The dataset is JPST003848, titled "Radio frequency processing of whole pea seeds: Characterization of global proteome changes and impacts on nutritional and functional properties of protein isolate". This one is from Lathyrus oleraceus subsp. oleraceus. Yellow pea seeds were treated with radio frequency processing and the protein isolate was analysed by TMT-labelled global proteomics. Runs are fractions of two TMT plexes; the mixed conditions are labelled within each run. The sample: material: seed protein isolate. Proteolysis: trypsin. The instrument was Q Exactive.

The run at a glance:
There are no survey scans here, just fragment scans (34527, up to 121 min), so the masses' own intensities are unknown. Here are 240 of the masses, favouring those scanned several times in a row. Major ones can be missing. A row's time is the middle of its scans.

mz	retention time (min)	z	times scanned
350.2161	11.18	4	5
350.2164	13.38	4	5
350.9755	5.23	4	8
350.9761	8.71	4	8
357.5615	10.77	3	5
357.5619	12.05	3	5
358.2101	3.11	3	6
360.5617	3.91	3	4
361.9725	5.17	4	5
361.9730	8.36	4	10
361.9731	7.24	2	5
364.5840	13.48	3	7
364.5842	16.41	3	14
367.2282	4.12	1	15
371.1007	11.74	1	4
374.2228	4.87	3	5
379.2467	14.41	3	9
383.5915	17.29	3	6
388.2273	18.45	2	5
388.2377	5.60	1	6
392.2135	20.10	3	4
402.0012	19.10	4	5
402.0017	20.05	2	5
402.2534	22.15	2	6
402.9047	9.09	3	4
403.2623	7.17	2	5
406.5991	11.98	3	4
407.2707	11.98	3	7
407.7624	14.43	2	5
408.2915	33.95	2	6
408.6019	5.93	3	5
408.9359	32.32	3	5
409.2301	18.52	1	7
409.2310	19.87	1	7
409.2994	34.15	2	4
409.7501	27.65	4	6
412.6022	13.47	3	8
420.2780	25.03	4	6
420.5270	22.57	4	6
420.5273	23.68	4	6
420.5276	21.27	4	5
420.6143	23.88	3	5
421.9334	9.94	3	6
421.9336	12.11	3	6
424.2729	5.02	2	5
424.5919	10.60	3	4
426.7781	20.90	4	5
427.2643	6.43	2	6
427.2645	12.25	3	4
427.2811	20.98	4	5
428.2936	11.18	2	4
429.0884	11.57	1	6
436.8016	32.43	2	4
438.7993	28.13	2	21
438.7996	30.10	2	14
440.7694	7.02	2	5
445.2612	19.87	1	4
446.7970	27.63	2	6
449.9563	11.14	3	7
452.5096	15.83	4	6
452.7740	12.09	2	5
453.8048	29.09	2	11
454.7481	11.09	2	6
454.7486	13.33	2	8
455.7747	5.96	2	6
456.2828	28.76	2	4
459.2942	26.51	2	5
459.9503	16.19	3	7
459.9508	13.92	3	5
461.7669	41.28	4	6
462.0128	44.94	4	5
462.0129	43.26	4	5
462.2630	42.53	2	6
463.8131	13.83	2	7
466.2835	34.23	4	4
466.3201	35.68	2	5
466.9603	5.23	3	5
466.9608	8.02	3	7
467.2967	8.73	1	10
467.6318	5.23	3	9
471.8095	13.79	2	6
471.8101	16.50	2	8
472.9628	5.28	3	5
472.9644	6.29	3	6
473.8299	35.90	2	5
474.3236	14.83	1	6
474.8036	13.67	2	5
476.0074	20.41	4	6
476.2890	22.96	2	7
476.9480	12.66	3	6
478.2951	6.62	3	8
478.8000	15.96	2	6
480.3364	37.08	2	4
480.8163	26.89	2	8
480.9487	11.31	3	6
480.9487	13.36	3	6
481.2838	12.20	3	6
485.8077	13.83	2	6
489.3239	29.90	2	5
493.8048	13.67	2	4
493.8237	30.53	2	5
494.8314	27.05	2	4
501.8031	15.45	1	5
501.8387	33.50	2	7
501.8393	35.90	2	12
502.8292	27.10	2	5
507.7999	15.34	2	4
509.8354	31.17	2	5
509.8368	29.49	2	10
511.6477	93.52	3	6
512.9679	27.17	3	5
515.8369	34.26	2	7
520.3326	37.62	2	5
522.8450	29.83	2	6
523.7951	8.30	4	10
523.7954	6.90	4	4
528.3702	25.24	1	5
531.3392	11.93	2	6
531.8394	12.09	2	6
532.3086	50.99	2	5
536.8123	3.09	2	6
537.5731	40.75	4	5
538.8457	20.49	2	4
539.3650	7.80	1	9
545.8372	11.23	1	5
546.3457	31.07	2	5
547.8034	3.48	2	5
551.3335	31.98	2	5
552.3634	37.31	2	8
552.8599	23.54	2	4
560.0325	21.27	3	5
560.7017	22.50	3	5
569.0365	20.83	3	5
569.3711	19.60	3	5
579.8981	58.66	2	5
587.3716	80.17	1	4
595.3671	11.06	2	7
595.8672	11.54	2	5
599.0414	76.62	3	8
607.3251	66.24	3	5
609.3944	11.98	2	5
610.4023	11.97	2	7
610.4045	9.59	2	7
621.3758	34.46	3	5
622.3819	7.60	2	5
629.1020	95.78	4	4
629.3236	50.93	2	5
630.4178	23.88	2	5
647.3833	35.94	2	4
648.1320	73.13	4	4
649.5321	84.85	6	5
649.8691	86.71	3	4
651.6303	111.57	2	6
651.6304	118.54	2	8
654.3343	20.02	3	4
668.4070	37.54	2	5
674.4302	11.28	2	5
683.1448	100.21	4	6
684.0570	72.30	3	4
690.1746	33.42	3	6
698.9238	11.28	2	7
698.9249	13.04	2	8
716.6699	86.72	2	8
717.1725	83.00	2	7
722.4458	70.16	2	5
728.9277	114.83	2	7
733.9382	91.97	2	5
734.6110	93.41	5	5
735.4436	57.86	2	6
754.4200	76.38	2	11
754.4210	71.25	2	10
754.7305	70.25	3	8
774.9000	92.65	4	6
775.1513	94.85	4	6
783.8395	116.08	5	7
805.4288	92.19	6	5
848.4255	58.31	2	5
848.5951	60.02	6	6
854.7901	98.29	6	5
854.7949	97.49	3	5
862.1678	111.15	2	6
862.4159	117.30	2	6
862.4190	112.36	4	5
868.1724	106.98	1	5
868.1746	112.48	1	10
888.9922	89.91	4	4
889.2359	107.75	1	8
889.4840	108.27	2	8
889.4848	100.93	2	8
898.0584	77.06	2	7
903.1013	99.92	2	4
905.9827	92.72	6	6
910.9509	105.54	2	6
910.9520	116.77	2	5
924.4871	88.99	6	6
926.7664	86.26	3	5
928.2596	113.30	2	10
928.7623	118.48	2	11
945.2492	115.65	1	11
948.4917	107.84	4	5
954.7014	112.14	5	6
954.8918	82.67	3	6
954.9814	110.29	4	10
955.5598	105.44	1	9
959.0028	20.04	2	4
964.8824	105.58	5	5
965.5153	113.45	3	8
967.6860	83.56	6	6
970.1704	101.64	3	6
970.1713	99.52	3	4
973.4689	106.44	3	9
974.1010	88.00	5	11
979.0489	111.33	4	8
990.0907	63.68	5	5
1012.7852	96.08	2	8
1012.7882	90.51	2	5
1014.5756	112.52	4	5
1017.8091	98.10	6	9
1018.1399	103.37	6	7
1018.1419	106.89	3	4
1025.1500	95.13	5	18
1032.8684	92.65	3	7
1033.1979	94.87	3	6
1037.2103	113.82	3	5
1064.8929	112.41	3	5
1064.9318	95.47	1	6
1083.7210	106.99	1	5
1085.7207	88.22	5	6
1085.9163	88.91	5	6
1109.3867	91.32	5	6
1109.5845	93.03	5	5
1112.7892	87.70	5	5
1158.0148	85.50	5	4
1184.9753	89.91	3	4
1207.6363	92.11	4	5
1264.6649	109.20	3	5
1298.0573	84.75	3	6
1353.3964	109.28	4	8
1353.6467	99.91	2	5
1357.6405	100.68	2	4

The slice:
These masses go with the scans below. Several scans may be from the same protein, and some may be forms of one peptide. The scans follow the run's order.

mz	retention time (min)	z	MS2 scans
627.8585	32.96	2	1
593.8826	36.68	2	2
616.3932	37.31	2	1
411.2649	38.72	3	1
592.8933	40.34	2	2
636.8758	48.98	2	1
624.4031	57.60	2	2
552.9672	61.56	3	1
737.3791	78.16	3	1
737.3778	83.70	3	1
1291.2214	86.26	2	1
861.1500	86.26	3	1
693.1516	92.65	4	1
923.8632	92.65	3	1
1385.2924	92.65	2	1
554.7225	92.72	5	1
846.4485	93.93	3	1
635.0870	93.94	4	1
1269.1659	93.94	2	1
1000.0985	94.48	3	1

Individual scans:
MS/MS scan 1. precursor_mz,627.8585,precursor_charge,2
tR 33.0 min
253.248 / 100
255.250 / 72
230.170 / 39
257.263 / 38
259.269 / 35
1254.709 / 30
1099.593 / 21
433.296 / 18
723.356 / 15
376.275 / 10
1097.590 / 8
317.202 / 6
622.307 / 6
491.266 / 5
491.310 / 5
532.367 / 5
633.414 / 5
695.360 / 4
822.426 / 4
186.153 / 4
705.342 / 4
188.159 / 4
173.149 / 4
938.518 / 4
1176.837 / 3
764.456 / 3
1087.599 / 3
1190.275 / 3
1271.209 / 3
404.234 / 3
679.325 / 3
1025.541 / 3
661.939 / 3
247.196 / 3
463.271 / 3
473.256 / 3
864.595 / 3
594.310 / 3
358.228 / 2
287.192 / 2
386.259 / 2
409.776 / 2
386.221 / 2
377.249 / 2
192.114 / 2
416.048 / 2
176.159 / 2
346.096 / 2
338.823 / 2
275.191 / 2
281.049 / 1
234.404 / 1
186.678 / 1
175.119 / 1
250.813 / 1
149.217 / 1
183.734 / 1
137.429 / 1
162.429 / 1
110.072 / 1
Matches:
* (tmt)-SSSMTVGK(tmt) (confidence 99%)
Labelled peaks: 376.28 -> y1+, 433.30 -> y2+, 532.37 -> y3+, 633.41 -> y4+, 764.46 -> y5+, 938.52 -> y7+, 317.20 -> b1+, 404.23 -> b2+, 491.27 -> b3+, 622.31 -> b4+, 723.36 -> b5+, 822.43 -> b6+, 386.22 -> b2-H2O+, 473.26 -> b3-H2O+, 705.34 -> b5-H2O+, 463.27 -> a3+, 594.31 -> a4+, 695.36 -> a5+, 1254.71 -> prec+, 230.17 -> cleaved tag

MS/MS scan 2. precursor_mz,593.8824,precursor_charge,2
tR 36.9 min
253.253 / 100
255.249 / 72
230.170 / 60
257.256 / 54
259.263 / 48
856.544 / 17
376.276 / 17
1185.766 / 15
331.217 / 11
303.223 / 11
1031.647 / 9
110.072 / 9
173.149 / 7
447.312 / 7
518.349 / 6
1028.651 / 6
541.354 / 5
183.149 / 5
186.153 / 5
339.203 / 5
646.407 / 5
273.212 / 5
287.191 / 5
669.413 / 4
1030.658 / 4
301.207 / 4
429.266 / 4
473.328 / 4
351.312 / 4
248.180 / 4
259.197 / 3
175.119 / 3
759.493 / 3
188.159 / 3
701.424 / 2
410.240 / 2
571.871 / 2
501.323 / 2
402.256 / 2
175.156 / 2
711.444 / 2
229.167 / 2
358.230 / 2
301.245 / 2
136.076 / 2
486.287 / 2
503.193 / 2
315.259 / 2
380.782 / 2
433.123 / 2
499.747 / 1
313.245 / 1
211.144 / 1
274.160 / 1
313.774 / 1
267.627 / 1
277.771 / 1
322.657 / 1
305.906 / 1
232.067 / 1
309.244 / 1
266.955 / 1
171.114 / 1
Matches:
* (tmt)-TPLQAAK(tmt) (confidence 99%)
Labelled peaks: 376.28 -> y1+, 447.31 -> y2+, 518.35 -> y3+, 646.41 -> y4+, 759.49 -> y5+, 856.54 -> y6+, 331.22 -> b1+, 541.35 -> b3+, 669.41 -> b4+, 501.32 -> y3-NH3+, 303.22 -> a1+, 230.17 -> cleaved tag

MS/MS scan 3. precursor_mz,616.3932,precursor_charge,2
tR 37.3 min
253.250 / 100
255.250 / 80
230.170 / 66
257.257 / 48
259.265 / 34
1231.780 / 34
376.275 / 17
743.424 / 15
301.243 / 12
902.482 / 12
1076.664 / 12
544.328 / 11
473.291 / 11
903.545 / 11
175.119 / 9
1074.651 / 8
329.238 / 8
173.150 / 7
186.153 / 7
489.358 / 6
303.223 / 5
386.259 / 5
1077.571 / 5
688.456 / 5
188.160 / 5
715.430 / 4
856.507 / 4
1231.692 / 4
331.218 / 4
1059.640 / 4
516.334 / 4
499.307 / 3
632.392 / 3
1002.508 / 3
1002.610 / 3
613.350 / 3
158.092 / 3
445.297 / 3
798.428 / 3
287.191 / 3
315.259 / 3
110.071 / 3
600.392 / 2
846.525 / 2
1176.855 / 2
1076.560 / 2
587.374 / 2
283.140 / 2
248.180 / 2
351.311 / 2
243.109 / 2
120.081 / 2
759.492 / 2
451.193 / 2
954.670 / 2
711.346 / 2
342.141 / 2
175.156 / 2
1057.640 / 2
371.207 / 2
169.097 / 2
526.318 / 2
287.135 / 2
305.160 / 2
Matches:
* (tmt)-VGSAAQLK(tmt) (confidence 65%)
* (tmt)-VGSAAQIK(tmt) (confidence 35%)
Labelled peaks for the first candidate: 376.28 -> y1+, 489.36 -> y2+, 688.46 -> y4+, 759.49 -> y5+, 846.53 -> y6+, 903.55 -> y7+, 329.24 -> b1+, 386.26 -> b2+, 473.29 -> b3+, 544.33 -> b4+, 743.42 -> b6+, 856.51 -> b7+, 600.39 -> y3-NH3+, 526.32 -> b4-H2O+, 301.24 -> a1+, 445.30 -> a3+, 516.33 -> a4+, 715.43 -> a6+, 1231.78 -> prec+, 230.17 -> cleaved tag

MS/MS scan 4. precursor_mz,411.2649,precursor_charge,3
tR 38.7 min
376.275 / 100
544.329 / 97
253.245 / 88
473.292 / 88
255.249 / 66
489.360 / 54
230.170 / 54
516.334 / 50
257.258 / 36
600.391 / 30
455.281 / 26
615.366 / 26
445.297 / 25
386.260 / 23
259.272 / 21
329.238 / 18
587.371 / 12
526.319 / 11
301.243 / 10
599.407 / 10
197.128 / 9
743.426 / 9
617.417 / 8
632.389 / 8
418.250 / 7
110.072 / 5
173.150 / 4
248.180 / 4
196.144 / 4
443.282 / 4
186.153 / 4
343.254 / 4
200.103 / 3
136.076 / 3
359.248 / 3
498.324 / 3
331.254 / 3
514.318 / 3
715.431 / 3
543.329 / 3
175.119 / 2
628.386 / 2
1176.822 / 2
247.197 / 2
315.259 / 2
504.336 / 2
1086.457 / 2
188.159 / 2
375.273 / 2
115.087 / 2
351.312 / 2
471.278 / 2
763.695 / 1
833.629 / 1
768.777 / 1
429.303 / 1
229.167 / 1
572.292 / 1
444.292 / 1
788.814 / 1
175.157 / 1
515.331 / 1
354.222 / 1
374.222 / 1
Matches:
* (tmt)-VGSAAQLK(tmt) (confidence 65%)
* (tmt)-VGSAAQIK(tmt) (confidence 35%)
Labelled peaks for the first candidate: 376.28 -> y1+, 489.36 -> y2+, 617.42 -> y3+, 329.24 -> b1+, 386.26 -> b2+, 473.29 -> b3+, 544.33 -> b4+, 615.37 -> b5+, 743.43 -> b6+, 359.25 -> y1-NH3+, 599.41 -> y3-H2O+, 600.39 -> y3-NH3+, 455.28 -> b3-H2O+, 526.32 -> b4-H2O+, 301.24 -> a1+, 445.30 -> a3+, 516.33 -> a4+, 587.37 -> a5+, 715.43 -> a6+, 200.10 -> internal AQ, 230.17 -> cleaved tag

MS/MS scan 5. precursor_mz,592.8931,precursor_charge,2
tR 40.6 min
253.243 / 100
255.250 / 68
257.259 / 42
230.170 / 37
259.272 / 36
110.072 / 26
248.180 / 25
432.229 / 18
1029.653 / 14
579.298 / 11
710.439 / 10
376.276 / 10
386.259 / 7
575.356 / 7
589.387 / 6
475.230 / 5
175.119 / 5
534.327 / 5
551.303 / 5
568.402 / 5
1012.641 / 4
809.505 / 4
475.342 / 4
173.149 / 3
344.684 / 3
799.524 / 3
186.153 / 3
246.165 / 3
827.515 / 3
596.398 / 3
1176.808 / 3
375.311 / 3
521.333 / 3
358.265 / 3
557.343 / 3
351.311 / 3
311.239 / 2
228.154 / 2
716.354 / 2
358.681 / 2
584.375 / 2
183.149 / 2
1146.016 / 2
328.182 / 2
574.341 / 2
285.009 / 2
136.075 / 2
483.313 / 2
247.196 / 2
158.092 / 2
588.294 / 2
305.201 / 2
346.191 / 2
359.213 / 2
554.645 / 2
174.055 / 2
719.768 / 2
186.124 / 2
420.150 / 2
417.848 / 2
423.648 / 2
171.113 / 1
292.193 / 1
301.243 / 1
Matches: unassigned

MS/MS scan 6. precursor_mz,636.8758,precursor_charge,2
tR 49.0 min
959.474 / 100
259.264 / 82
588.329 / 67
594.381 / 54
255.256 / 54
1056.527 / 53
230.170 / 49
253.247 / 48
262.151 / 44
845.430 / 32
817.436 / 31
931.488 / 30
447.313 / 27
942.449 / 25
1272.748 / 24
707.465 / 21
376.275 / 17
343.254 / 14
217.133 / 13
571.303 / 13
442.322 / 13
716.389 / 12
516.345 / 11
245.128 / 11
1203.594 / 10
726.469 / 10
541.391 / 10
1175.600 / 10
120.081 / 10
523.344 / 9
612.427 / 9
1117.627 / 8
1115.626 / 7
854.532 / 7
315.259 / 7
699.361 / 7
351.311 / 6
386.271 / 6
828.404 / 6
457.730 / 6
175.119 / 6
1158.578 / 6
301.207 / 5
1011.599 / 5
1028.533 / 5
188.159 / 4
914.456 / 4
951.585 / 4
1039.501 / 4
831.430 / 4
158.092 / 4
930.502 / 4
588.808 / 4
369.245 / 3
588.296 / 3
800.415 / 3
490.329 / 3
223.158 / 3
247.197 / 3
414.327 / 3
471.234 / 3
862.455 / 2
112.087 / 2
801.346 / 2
Matches:
* (tmt)-LVVANIGDSR (confidence 90%)
Labelled peaks: 175.12 -> y1+, 262.15 -> y2+, 831.43 -> y8+, 930.50 -> y9+, 343.25 -> b1+, 442.32 -> b2+, 541.39 -> b3+, 612.43 -> b4+, 726.47 -> b5+, 1011.60 -> b8+, 158.09 -> y1-NH3+, 315.26 -> a1+, 414.33 -> a2+, 1272.75 -> prec+, 112.09 -> imm R-NH3, 230.17 -> cleaved tag

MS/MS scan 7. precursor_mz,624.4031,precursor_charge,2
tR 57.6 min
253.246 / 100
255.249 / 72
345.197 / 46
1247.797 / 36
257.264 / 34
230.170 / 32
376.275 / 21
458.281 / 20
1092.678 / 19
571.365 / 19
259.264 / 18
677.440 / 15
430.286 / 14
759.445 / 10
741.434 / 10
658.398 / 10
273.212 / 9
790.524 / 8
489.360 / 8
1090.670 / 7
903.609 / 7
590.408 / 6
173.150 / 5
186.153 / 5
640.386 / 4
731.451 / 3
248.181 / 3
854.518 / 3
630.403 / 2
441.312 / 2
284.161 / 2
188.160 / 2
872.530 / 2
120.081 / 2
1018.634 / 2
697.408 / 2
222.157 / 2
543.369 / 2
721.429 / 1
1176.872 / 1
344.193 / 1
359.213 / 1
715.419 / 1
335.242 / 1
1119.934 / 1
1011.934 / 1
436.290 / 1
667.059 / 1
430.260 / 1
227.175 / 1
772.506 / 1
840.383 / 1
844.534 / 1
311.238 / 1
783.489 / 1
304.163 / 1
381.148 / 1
Matches:
* (tmt)-DILSTIK(tmt) (confidence 99%)
Labelled peaks: 376.28 -> y1+, 489.36 -> y2+, 590.41 -> y3+, 677.44 -> y4+, 790.52 -> y5+, 903.61 -> y6+, 345.20 -> b1+, 458.28 -> b2+, 571.37 -> b3+, 658.40 -> b4+, 759.45 -> b5+, 872.53 -> b6+, 772.51 -> y5-H2O+, 640.39 -> b4-H2O+, 741.43 -> b5-H2O+, 854.52 -> b6-H2O+, 430.29 -> a2+, 543.37 -> a3+, 630.40 -> a4+, 731.45 -> a5+, 844.53 -> a6+, 1247.80 -> prec+, 230.17 -> cleaved tag

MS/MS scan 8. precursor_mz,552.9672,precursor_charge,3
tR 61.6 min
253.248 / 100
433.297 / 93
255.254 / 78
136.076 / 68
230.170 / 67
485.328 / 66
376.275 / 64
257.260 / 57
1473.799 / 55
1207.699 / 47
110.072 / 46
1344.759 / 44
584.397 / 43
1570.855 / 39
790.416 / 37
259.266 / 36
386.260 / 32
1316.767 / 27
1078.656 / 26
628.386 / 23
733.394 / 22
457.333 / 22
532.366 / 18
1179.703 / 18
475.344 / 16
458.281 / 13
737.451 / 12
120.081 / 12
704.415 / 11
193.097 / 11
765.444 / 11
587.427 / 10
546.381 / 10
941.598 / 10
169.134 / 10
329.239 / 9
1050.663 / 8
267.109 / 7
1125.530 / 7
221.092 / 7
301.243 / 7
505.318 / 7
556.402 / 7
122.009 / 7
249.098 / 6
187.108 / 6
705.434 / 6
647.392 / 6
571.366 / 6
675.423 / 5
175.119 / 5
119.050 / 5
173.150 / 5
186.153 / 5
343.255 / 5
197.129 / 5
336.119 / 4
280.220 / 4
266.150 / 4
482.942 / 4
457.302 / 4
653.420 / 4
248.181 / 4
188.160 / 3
Matches:
* [+229.1629]-IAAVC[+45.9877]GYGDVGK[+229.1629] (confidence 40%)
Labelled peaks: 376.28 -> y1+, 433.30 -> y2+, 532.37 -> y3+, 647.39 -> y4+, 704.42 -> y5+, 343.26 -> b1+, 485.33 -> b3+, 584.40 -> b4+, 733.39 -> b5+, 790.42 -> b6+, 1125.53 -> b9+, 457.33 -> a3+, 556.40 -> a4+, 336.12 -> internal YGD, 136.08 -> imm Y, 230.17 -> cleaved tag

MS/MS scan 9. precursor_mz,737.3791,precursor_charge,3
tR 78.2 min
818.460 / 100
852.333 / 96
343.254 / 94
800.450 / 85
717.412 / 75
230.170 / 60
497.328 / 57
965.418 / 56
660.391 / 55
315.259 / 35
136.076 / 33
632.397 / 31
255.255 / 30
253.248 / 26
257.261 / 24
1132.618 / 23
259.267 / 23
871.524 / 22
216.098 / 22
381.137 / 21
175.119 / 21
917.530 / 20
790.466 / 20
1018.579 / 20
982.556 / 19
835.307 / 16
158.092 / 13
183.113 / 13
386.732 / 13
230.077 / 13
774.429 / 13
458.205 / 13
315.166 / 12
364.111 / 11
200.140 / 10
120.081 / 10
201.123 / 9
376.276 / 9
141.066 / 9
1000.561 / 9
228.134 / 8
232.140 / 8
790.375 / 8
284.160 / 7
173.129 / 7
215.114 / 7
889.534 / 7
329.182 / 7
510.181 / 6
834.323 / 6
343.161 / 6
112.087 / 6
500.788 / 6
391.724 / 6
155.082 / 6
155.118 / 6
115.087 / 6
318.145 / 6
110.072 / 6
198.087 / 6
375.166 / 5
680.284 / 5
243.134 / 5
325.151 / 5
Matches:
* [+229.1629]-LPGYGTVTNIIN[+0.9840]GGLEC[+45.9877]GR (confidence 80%)
Labelled peaks: 175.12 -> y1+, 232.14 -> y2+, 381.14 -> y3+, 510.18 -> y4+, 680.28 -> y6+, 852.33 -> y8+, 965.42 -> y9+, 343.25 -> b1+, 497.33 -> b3+, 660.39 -> b4+, 717.41 -> b5+, 818.46 -> b6+, 917.53 -> b7+, 1018.58 -> b8+, 1132.62 -> b9+, 158.09 -> y1-NH3+, 215.11 -> y2-NH3+, 364.11 -> y3-NH3+, 834.32 -> y8-H2O+, 835.31 -> y8-NH3+, 800.45 -> b6-H2O+, 1000.56 -> b8-H2O+, 315.26 -> a1+, 632.40 -> a4+, 790.47 -> a6+, 889.53 -> a7+, 155.08 -> internal PG, 173.13 -> internal TV-CO, 183.11 -> internal TV-H2O, 198.09 -> internal TN-H2O, 200.14 -> internal NI-CO, 201.12 -> internal TV, 216.10 -> internal TN, 228.13 -> internal NI, 230.08 -> internal N[+0.9840]GG, 243.13 -> internal LE, 315.17 -> internal VTN, 318.15 -> internal PGY, 329.18 -> internal TNI, 343.16 -> internal IN[+0.9840]GG, 375.17 -> internal PGYG, 112.09 -> imm R-NH3, 136.08 -> imm Y, 230.17 -> cleaved tag

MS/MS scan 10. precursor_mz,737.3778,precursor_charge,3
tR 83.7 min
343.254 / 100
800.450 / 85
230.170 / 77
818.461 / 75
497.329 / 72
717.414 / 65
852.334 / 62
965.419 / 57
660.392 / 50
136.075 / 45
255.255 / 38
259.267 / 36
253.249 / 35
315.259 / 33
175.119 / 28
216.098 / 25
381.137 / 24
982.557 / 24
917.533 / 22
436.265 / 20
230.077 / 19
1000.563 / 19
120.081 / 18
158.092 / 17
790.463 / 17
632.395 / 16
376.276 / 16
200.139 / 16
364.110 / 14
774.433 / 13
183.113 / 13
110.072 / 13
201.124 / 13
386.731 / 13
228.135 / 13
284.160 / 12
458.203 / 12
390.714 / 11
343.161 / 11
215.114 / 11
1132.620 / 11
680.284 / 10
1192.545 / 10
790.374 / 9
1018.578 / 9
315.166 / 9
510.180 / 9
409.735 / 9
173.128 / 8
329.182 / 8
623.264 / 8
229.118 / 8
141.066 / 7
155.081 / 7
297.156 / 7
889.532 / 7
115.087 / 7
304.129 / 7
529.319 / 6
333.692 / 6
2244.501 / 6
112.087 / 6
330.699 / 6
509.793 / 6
Matches:
* [+229.1629]-LPGYGTVTNIIN[+0.9840]GGLEC[+45.9877]GR (confidence 85%)
Labelled peaks: 175.12 -> y1+, 381.14 -> y3+, 510.18 -> y4+, 623.26 -> y5+, 680.28 -> y6+, 852.33 -> y8+, 965.42 -> y9+, 1192.55 -> y11+, 343.25 -> b1+, 497.33 -> b3+, 660.39 -> b4+, 717.41 -> b5+, 818.46 -> b6+, 917.53 -> b7+, 1018.58 -> b8+, 1132.62 -> b9+, 158.09 -> y1-NH3+, 215.11 -> y2-NH3+, 364.11 -> y3-NH3+, 800.45 -> b6-H2O+, 1000.56 -> b8-H2O+, 315.26 -> a1+, 632.40 -> a4+, 790.46 -> a6+, 889.53 -> a7+, 155.08 -> internal PG, 173.13 -> internal TV-CO, 183.11 -> internal TV-H2O, 200.14 -> internal NI-CO, 201.12 -> internal TV, 216.10 -> internal TN, 228.14 -> internal NI, 229.12 -> internal IN[+0.9840], 230.08 -> internal N[+0.9840]GG, 297.16 -> internal VTN-H2O, 315.17 -> internal VTN, 329.18 -> internal TNI, 343.16 -> internal IN[+0.9840]GG, 112.09 -> imm R-NH3, 136.08 -> imm Y, 230.17 -> cleaved tag

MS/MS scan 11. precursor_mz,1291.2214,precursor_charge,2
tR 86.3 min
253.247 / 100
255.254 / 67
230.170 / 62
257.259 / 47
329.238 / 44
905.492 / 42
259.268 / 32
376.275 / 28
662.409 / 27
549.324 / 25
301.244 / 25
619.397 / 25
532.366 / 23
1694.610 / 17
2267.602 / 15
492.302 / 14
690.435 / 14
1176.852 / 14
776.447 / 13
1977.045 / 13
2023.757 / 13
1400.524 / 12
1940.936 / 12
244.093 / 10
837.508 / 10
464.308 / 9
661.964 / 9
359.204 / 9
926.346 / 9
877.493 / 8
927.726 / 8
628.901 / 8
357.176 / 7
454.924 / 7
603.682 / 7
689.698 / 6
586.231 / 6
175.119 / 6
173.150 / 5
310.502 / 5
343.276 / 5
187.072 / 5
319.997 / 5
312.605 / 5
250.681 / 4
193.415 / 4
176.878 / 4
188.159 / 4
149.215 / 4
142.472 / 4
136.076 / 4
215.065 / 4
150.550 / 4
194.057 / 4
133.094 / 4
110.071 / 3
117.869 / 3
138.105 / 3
Matches:
* (tmt)-VYGLNEIQAGELVEFASGVK(tmt) (confidence 99%)
Labelled peaks: 376.28 -> y1+, 532.37 -> y3+, 619.40 -> y4+, 690.44 -> y5+, 837.51 -> y6+, 329.24 -> b1+, 492.30 -> b2+, 549.32 -> b3+, 662.41 -> b4+, 776.45 -> b5+, 905.49 -> b6+, 301.24 -> a1+, 464.31 -> a2+, 877.49 -> a6+, 357.18 -> internal LNE, 136.08 -> imm Y, 230.17 -> cleaved tag

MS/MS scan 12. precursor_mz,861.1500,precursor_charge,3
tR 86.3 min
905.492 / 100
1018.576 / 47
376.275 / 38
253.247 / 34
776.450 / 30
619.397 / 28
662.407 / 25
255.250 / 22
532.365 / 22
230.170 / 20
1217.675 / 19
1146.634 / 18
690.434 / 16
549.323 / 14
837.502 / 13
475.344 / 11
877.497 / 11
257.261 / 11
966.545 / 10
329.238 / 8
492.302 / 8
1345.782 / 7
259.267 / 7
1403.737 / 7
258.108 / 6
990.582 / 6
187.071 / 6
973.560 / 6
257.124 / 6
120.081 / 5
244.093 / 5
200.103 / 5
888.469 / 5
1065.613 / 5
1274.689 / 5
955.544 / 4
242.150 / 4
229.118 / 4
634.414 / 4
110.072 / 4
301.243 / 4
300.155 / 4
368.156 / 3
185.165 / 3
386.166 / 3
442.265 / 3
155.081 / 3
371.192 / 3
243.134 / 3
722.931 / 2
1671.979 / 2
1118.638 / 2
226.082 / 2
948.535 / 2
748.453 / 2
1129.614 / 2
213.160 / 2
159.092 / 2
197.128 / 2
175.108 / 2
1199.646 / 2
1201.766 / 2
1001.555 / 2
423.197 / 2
The same neutral mass as scan 11, at another charge and at about the same time. Shared peaks include that scan's b4+, b5+, b6+, y1+, y3+, y4+, y5+ and y6+.
Matches:
* (tmt)-VYGLNEIQAGELVEFASGVK(tmt) (confidence 99%)
Labelled peaks: 376.28 -> y1+, 475.34 -> y2+, 532.37 -> y3+, 619.40 -> y4+, 690.43 -> y5+, 837.50 -> y6+, 966.55 -> y7+, 1065.61 -> y8+, 329.24 -> b1+, 492.30 -> b2+, 549.32 -> b3+, 662.41 -> b4+, 776.45 -> b5+, 905.49 -> b6+, 1018.58 -> b7+, 1146.63 -> b8+, 1217.68 -> b9+, 1274.69 -> b10+, 1403.74 -> b11+, 948.54 -> y7-H2O+, 888.47 -> b6-NH3+, 1001.56 -> b7-NH3+, 1129.61 -> b8-NH3+, 301.24 -> a1+, 634.41 -> a4+, 748.45 -> a5+, 877.50 -> a6+, 990.58 -> a7+, 1118.64 -> a8+, 185.17 -> internal LV-CO, 187.07 -> internal GE, 200.10 -> internal QA, 213.16 -> internal LV, 226.08 -> internal NE-H2O, 229.12 -> internal VE, 242.15 -> internal IQ, 243.13 -> internal EI, 244.09 -> internal NE, 257.12 -> internal QAG, 258.11 -> internal AGE, 300.16 -> internal GEL, 371.19 -> internal EIQ, 386.17 -> internal QAGE, 120.08 -> imm F, 230.17 -> cleaved tag

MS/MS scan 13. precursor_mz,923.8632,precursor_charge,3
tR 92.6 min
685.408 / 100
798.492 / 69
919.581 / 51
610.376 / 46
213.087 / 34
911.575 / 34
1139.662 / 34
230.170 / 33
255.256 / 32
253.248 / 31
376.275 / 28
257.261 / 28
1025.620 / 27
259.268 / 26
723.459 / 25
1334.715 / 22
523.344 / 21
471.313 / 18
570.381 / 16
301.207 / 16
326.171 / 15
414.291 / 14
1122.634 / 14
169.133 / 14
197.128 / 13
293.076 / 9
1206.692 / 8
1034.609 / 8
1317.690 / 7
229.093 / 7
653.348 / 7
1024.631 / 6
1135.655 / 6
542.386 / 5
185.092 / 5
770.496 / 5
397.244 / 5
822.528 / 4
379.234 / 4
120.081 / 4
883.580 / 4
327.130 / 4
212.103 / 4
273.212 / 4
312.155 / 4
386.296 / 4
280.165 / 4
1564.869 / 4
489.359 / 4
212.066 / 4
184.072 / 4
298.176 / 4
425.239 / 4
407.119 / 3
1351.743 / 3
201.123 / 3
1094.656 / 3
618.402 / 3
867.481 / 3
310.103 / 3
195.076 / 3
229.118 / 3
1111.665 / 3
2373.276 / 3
Matches:
* (tmt)-AIGVDLLNNPDLVATDPVISFK(tmt) (confidence 99%)
Labelled peaks: 376.28 -> y1+, 523.34 -> y2+, 610.38 -> y3+, 723.46 -> y4+, 822.53 -> y5+, 919.58 -> y6+, 1034.61 -> y7+, 1135.66 -> y8+, 1206.69 -> y9+, 301.21 -> b1+, 414.29 -> b2+, 471.31 -> b3+, 570.38 -> b4+, 685.41 -> b5+, 798.49 -> b6+, 911.58 -> b7+, 1025.62 -> b8+, 1139.66 -> b9+, 1351.74 -> b11+, 1122.63 -> b9-NH3+, 1334.72 -> b11-NH3+, 273.21 -> a1+, 386.30 -> a2+, 542.39 -> a4+, 770.50 -> a6+, 883.58 -> a7+, 1111.67 -> a9+, 169.13 -> internal PV-CO, 185.09 -> internal PD-CO, 197.13 -> internal PV, 201.12 -> internal IS, 212.10 -> internal NP, 213.09 -> internal PD, 229.09 -> internal NN, 229.12 -> internal DL, 312.16 -> internal DPV, 326.17 -> internal PDL, 327.13 -> internal NPD, 397.24 -> internal PVIS, 425.24 -> internal PDLV, 120.08 -> imm F, 230.17 -> cleaved tag

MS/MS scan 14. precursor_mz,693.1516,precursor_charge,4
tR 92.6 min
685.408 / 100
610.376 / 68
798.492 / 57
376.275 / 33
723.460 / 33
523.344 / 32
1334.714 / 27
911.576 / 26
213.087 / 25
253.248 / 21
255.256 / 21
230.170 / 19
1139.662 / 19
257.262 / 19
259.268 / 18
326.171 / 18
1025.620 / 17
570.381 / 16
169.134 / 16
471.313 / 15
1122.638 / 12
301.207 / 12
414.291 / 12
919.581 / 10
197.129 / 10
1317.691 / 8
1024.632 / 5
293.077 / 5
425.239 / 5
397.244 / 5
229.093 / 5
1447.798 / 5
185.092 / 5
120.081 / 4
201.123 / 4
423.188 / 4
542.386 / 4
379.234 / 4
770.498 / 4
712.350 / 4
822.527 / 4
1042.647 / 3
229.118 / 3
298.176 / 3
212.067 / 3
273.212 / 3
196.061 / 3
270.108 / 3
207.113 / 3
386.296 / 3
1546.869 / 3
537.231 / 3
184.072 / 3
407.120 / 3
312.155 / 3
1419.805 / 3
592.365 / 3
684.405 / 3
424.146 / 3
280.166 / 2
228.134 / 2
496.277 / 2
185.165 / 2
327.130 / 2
Same neutral mass as scan 13, in a different charge state and at about the same time. The peaks in common include that scan's b8+, b9+, y1+, y2+, y3+, y4+, y5+ and y6+.
Matches:
* (tmt)-AIGVDLLNNPDLVATDPVISFK(tmt) (confidence 99%)
Labelled peaks: 376.28 -> y1+, 523.34 -> y2+, 610.38 -> y3+, 723.46 -> y4+, 822.53 -> y5+, 919.58 -> y6+, 301.21 -> b1+, 414.29 -> b2+, 471.31 -> b3+, 570.38 -> b4+, 685.41 -> b5+, 798.49 -> b6+, 911.58 -> b7+, 1025.62 -> b8+, 1139.66 -> b9+, 592.37 -> y3-H2O+, 1122.64 -> b9-NH3+, 1334.71 -> b11-NH3+, 1447.80 -> b12-NH3+, 1546.87 -> b13-NH3+, 273.21 -> a1+, 386.30 -> a2+, 542.39 -> a4+, 770.50 -> a6+, 169.13 -> internal PV-CO, 185.09 -> internal PD-CO, 197.13 -> internal PV, 201.12 -> internal IS, 213.09 -> internal PD, 228.13 -> internal LN, 229.09 -> internal NN, 229.12 -> internal DL, 312.16 -> internal DPV, 326.17 -> internal PDL, 327.13 -> internal NPD, 397.24 -> internal PVIS, 425.24 -> internal PDLV, 496.28 -> internal PDLVA, 120.08 -> imm F, 230.17 -> cleaved tag

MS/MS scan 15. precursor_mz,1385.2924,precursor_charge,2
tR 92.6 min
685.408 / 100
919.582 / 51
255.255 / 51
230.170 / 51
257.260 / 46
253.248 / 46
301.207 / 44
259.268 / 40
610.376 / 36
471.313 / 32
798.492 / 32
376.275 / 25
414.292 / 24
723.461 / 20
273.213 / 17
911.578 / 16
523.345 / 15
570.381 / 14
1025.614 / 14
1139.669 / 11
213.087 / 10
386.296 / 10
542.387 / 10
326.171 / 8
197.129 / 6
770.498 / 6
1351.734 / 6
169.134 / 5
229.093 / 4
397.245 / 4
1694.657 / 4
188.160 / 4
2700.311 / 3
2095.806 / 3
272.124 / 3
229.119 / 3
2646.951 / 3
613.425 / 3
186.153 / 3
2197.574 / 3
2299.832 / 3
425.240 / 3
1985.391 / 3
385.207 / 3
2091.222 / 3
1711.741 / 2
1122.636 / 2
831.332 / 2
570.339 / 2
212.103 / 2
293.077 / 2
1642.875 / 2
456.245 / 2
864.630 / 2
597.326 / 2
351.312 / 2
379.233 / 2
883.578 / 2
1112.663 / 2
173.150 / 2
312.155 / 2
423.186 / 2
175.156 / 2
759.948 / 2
The same neutral mass as scan 13, at another charge and at about the same time. The peaks in common include scan 13's b8+, b9+, b11+, y1+, y2+, y3+, y4+ and y6+.
Matches:
* (tmt)-AIGVDLLNNPDLVATDPVISFK(tmt) (confidence 99%)
Labelled peaks: 376.28 -> y1+, 523.35 -> y2+, 610.38 -> y3+, 723.46 -> y4+, 919.58 -> y6+, 301.21 -> b1+, 414.29 -> b2+, 471.31 -> b3+, 570.38 -> b4+, 685.41 -> b5+, 798.49 -> b6+, 911.58 -> b7+, 1025.61 -> b8+, 1139.67 -> b9+, 1351.73 -> b11+, 1122.64 -> b9-NH3+, 273.21 -> a1+, 386.30 -> a2+, 542.39 -> a4+, 770.50 -> a6+, 883.58 -> a7+, 169.13 -> internal PV-CO, 197.13 -> internal PV, 212.10 -> internal NP, 213.09 -> internal PD, 229.09 -> internal NN, 229.12 -> internal DL, 272.12 -> internal GVD, 312.16 -> internal DPV, 326.17 -> internal PDL, 385.21 -> internal IGVD, 397.25 -> internal PVIS, 425.24 -> internal PDLV, 456.25 -> internal DLLN, 597.33 -> internal PDLVAT, 230.17 -> cleaved tag

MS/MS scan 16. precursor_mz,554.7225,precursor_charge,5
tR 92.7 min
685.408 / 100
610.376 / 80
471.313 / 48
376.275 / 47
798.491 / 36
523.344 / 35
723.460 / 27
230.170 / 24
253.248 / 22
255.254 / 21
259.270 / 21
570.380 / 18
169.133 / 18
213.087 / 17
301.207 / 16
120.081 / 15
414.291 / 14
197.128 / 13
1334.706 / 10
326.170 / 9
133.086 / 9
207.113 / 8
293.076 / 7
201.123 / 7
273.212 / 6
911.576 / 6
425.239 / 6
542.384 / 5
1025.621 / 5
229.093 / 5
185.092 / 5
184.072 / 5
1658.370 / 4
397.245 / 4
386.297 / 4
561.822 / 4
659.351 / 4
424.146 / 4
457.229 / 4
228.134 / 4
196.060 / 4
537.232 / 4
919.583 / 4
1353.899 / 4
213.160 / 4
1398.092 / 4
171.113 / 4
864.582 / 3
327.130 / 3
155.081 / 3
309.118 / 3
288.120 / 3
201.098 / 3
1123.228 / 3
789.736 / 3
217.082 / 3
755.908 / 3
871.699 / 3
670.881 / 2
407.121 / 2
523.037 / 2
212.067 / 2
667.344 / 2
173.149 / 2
Same neutral mass as scan 14, at another charge and at about the same time. Shared peaks include that scan's b6+, b7+, b8+, y1+, y2+, y3+, y4+ and y6+.
Matches:
* (tmt)-AIGVDLLNNPDLVATDPVISFK(tmt) (confidence 99%)
Labelled peaks: 376.28 -> y1+, 523.34 -> y2+, 610.38 -> y3+, 723.46 -> y4+, 919.58 -> y6+, 301.21 -> b1+, 414.29 -> b2+, 471.31 -> b3+, 570.38 -> b4+, 685.41 -> b5+, 798.49 -> b6+, 911.58 -> b7+, 1025.62 -> b8+, 1334.71 -> b11-NH3+, 273.21 -> a1+, 386.30 -> a2+, 542.38 -> a4+, 169.13 -> internal PV-CO, 171.11 -> internal IG, 185.09 -> internal PD-CO, 197.13 -> internal PV, 201.10 -> internal NN-CO, 201.12 -> internal IS, 213.09 -> internal PD, 213.16 -> internal LV, 217.08 -> internal TD, 228.13 -> internal LN, 229.09 -> internal NN, 288.12 -> internal ATD, 326.17 -> internal PDL, 327.13 -> internal NPD, 397.25 -> internal PVIS, 425.24 -> internal PDLV, 120.08 -> imm F, 230.17 -> cleaved tag

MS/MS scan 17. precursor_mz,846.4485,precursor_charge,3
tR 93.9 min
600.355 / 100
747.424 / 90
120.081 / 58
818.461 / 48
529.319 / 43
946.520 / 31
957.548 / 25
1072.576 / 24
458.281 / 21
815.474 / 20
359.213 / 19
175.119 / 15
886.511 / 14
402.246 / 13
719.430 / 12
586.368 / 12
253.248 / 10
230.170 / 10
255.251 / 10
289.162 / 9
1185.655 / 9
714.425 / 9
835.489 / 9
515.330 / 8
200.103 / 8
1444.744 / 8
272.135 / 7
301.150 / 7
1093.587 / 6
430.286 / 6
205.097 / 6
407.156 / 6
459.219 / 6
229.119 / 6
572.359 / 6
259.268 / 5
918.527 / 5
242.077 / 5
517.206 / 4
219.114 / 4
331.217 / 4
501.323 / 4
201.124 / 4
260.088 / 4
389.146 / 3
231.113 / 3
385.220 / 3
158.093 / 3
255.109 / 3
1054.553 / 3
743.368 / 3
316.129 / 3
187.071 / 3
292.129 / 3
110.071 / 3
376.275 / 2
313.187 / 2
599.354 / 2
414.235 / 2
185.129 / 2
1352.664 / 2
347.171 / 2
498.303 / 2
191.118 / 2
Matches:
* (tmt)-EVAAFAQFGSDLDAATQALLNR (confidence 99%)
Labelled peaks: 175.12 -> y1+, 289.16 -> y2+, 402.25 -> y3+, 515.33 -> y4+, 586.37 -> y5+, 714.43 -> y6+, 815.47 -> y7+, 886.51 -> y8+, 957.55 -> y9+, 1072.58 -> y10+, 1185.66 -> y11+, 1444.74 -> y14+, 359.21 -> b1+, 458.28 -> b2+, 529.32 -> b3+, 600.36 -> b4+, 747.42 -> b5+, 818.46 -> b6+, 946.52 -> b7+, 1093.59 -> b8+, 1352.66 -> b11+, 158.09 -> y1-NH3+, 272.14 -> y2-NH3+, 385.22 -> y3-NH3+, 498.30 -> y4-NH3+, 331.22 -> a1+, 430.29 -> a2+, 501.32 -> a3+, 572.36 -> a4+, 719.43 -> a5+, 918.53 -> a7+, 185.13 -> internal AL, 187.07 -> internal DA, 191.12 -> internal AF-CO, 200.10 -> internal AQ, 201.12 -> internal DL-CO, 205.10 -> internal FG, 219.11 -> internal AF, 229.12 -> internal DL, 242.08 -> internal GSD-H2O, 260.09 -> internal GSD, 292.13 -> internal FGS, 301.15 -> internal ATQ, 313.19 -> internal QAL, 347.17 -> internal FAQ, 407.16 -> internal FGSD, 414.24 -> internal TQAL, 120.08 -> imm F, 230.17 -> cleaved tag

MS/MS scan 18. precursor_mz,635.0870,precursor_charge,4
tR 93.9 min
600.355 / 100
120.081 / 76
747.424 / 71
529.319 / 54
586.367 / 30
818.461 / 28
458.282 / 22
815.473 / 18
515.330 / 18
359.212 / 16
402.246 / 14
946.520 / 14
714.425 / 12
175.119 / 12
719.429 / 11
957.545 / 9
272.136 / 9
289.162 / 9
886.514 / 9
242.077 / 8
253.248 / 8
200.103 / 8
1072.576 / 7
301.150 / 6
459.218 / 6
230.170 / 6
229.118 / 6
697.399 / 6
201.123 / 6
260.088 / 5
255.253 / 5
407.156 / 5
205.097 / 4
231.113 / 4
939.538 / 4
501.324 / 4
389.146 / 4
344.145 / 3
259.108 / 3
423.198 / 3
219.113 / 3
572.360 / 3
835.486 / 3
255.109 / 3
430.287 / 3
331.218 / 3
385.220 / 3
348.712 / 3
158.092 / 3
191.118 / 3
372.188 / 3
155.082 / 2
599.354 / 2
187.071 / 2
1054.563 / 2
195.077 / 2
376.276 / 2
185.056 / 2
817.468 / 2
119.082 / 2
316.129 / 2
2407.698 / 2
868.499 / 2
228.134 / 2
Same neutral mass as scan 17, in a different charge state and at about the same time. Shared peaks include that scan's y3+, y4+, y5+, y6+, y7+, y8+, y9+ and y10+.
Matches:
* (tmt)-EVAAFAQFGSDLDAATQALLNR (confidence 99%)
Labelled peaks: 175.12 -> y1+, 289.16 -> y2+, 402.25 -> y3+, 515.33 -> y4+, 586.37 -> y5+, 714.43 -> y6+, 815.47 -> y7+, 886.51 -> y8+, 957.55 -> y9+, 1072.58 -> y10+, 359.21 -> b1+, 458.28 -> b2+, 529.32 -> b3+, 600.36 -> b4+, 747.42 -> b5+, 818.46 -> b6+, 946.52 -> b7+, 158.09 -> y1-NH3+, 272.14 -> y2-NH3+, 385.22 -> y3-NH3+, 697.40 -> y6-NH3+, 868.50 -> y8-H2O+, 939.54 -> y9-H2O+, 1054.56 -> y10-H2O+, 331.22 -> a1+, 430.29 -> a2+, 501.32 -> a3+, 572.36 -> a4+, 719.43 -> a5+, 187.07 -> internal DA, 191.12 -> internal AF-CO, 200.10 -> internal AQ, 201.12 -> internal DL-CO, 205.10 -> internal FG, 219.11 -> internal AF, 228.13 -> internal LN, 229.12 -> internal DL, 242.08 -> internal GSD-H2O, 260.09 -> internal GSD, 301.15 -> internal ATQ, 344.15 -> internal DLD, 372.19 -> internal AATQ, 407.16 -> internal FGSD, 120.08 -> imm F, 230.17 -> cleaved tag

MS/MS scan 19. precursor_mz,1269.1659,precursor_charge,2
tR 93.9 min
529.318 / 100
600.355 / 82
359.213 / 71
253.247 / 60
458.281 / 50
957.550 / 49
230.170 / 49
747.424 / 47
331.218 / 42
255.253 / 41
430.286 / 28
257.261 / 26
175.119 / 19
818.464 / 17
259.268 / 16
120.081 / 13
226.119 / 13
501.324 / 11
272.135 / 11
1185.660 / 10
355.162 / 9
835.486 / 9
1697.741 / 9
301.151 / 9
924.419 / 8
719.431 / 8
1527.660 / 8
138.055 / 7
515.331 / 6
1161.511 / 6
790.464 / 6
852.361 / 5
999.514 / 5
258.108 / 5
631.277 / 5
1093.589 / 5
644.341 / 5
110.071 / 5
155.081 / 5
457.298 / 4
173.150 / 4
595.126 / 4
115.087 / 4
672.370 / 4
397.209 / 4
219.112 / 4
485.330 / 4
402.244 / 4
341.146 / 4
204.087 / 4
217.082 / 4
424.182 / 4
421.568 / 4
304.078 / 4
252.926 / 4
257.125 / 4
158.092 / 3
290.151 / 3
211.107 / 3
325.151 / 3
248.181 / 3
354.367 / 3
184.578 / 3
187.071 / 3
Same neutral mass as scan 18, in a different charge state and at about the same time. The peaks in common include that scan's b3+, b4+, b5+, b6+, y1+, y3+, y4+ and y9+.
Matches:
* (tmt)-EVAAFAQFGSDLDAATQALLNR (confidence 99%)
Labelled peaks: 175.12 -> y1+, 402.24 -> y3+, 515.33 -> y4+, 957.55 -> y9+, 1185.66 -> y11+, 359.21 -> b1+, 458.28 -> b2+, 529.32 -> b3+, 600.36 -> b4+, 747.42 -> b5+, 818.46 -> b6+, 1093.59 -> b8+, 158.09 -> y1-NH3+, 272.14 -> y2-NH3+, 331.22 -> a1+, 430.29 -> a2+, 501.32 -> a3+, 719.43 -> a5+, 790.46 -> a6+, 187.07 -> internal DA, 219.11 -> internal AF, 258.11 -> internal DAA, 290.15 -> internal AAF, 301.15 -> internal ATQ, 120.08 -> imm F, 230.17 -> cleaved tag

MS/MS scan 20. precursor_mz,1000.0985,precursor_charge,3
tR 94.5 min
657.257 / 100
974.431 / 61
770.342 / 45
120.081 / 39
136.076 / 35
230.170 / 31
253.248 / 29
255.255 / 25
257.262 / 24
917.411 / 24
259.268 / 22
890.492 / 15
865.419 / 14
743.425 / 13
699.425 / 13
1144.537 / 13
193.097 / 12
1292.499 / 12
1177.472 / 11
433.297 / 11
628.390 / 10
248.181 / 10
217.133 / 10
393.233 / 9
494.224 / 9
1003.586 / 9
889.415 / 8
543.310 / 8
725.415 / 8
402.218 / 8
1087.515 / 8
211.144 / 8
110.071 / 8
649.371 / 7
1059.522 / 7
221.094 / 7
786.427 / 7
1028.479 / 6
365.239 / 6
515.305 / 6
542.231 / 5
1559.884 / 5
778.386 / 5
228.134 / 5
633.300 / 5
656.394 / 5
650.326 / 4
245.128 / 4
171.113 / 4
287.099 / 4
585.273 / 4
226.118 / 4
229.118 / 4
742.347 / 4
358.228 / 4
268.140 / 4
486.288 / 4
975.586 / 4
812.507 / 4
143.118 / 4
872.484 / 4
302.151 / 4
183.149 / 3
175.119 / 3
Matches:
* [+229.1629]-YC[+45.9877]DIFGIGYGDNLDC[+45.9877]YSQRPFGSS (confidence 90%)
Labelled peaks: 494.22 -> y5+, 650.33 -> y6+, 778.39 -> y7+, 865.42 -> y8+, 1028.48 -> y9+, 1177.47 -> y10+, 1292.50 -> y11+, 393.23 -> b1+, 542.23 -> b2+, 657.26 -> b3+, 770.34 -> b4+, 917.41 -> b5+, 974.43 -> b6+, 1087.52 -> b7+, 1144.54 -> b8+, 633.30 -> y6-NH3+, 365.24 -> a1+, 742.35 -> a4+, 889.42 -> a5+, 1059.52 -> a7+, 143.12 -> internal GI-CO, 171.11 -> internal GI, 193.10 -> internal GY-CO, 217.13 -> internal PF-CO, 221.09 -> internal GY, 228.13 -> internal NL, 229.12 -> internal DI, 245.13 -> internal PF, 287.10 -> internal GDN, 302.15 -> internal PFG, 120.08 -> imm F, 136.08 -> imm Y, 230.17 -> cleaved tag

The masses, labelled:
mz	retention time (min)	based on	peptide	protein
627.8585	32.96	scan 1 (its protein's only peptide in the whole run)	(tmt)-SSSMTVGK(tmt)	GOLD domain-containing protein (A0A9D4ZZ32) (rests on one peptide)
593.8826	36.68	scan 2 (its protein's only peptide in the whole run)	(tmt)-TPLQAAK(tmt)	Metalloenzyme domain-containing protein (A0A9D4Y4R1) (rests on one peptide)
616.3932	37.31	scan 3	(tmt)-VGSAAQLK(tmt) (I or L uncertain)	ATPA
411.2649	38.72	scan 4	(tmt)-VGSAAQLK(tmt) (I or L uncertain)	ATPA
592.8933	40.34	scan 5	unlabelled	-
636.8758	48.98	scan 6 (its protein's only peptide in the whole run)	(tmt)-LVVANIGDSR	protein-serine/threonine phosphatase (A0A9D4XI04) (rests on one peptide)
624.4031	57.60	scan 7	(tmt)-DILSTIK(tmt)	ATPA
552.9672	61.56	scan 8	[+229.1629]-IAAVC[+45.9877]GYGDVGK[+229.1629] (only a guess)	-
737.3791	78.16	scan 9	[+229.1629]-LPGYGTVTNIIN[+0.9840]GGLEC[+45.9877]GR (uncertain)	CHI2, if the peptide is right
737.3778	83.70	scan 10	[+229.1629]-LPGYGTVTNIIN[+0.9840]GGLEC[+45.9877]GR	CHI2
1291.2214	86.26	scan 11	(tmt)-VYGLNEIQAGELVEFASGVK(tmt)	ATPA
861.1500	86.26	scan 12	(tmt)-VYGLNEIQAGELVEFASGVK(tmt)	ATPA
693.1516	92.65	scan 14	(tmt)-AIGVDLLNNPDLVATDPVISFK(tmt)	CHI2
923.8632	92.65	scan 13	(tmt)-AIGVDLLNNPDLVATDPVISFK(tmt)	CHI2
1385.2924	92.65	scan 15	(tmt)-AIGVDLLNNPDLVATDPVISFK(tmt)	CHI2
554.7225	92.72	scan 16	(tmt)-AIGVDLLNNPDLVATDPVISFK(tmt)	CHI2
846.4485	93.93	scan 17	(tmt)-EVAAFAQFGSDLDAATQALLNR	ATPA
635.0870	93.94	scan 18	(tmt)-EVAAFAQFGSDLDAATQALLNR	ATPA
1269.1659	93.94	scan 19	(tmt)-EVAAFAQFGSDLDAATQALLNR	ATPA
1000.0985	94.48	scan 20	[+229.1629]-YC[+45.9877]DIFGIGYGDNLDC[+45.9877]YSQRPFGSS	CHI2

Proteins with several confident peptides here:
- Scans 3, 4, 7, 11, 12, 17, 18 and 19: 4 peptides of ATP synthase subunit alpha, mitochondrial (ATPA, P05493). These scans cover residues 43-62, 377-384, 402-423 and 470-476 of its 507 residues.
- Scans 10, 13, 14, 15, 16 and 20: 3 peptides of Endochitinase A2 (CHI2, P21226). These scans cover residues 196-217, 253-271 and 287-310 of its 324 residues. Scan 9 may belong here too.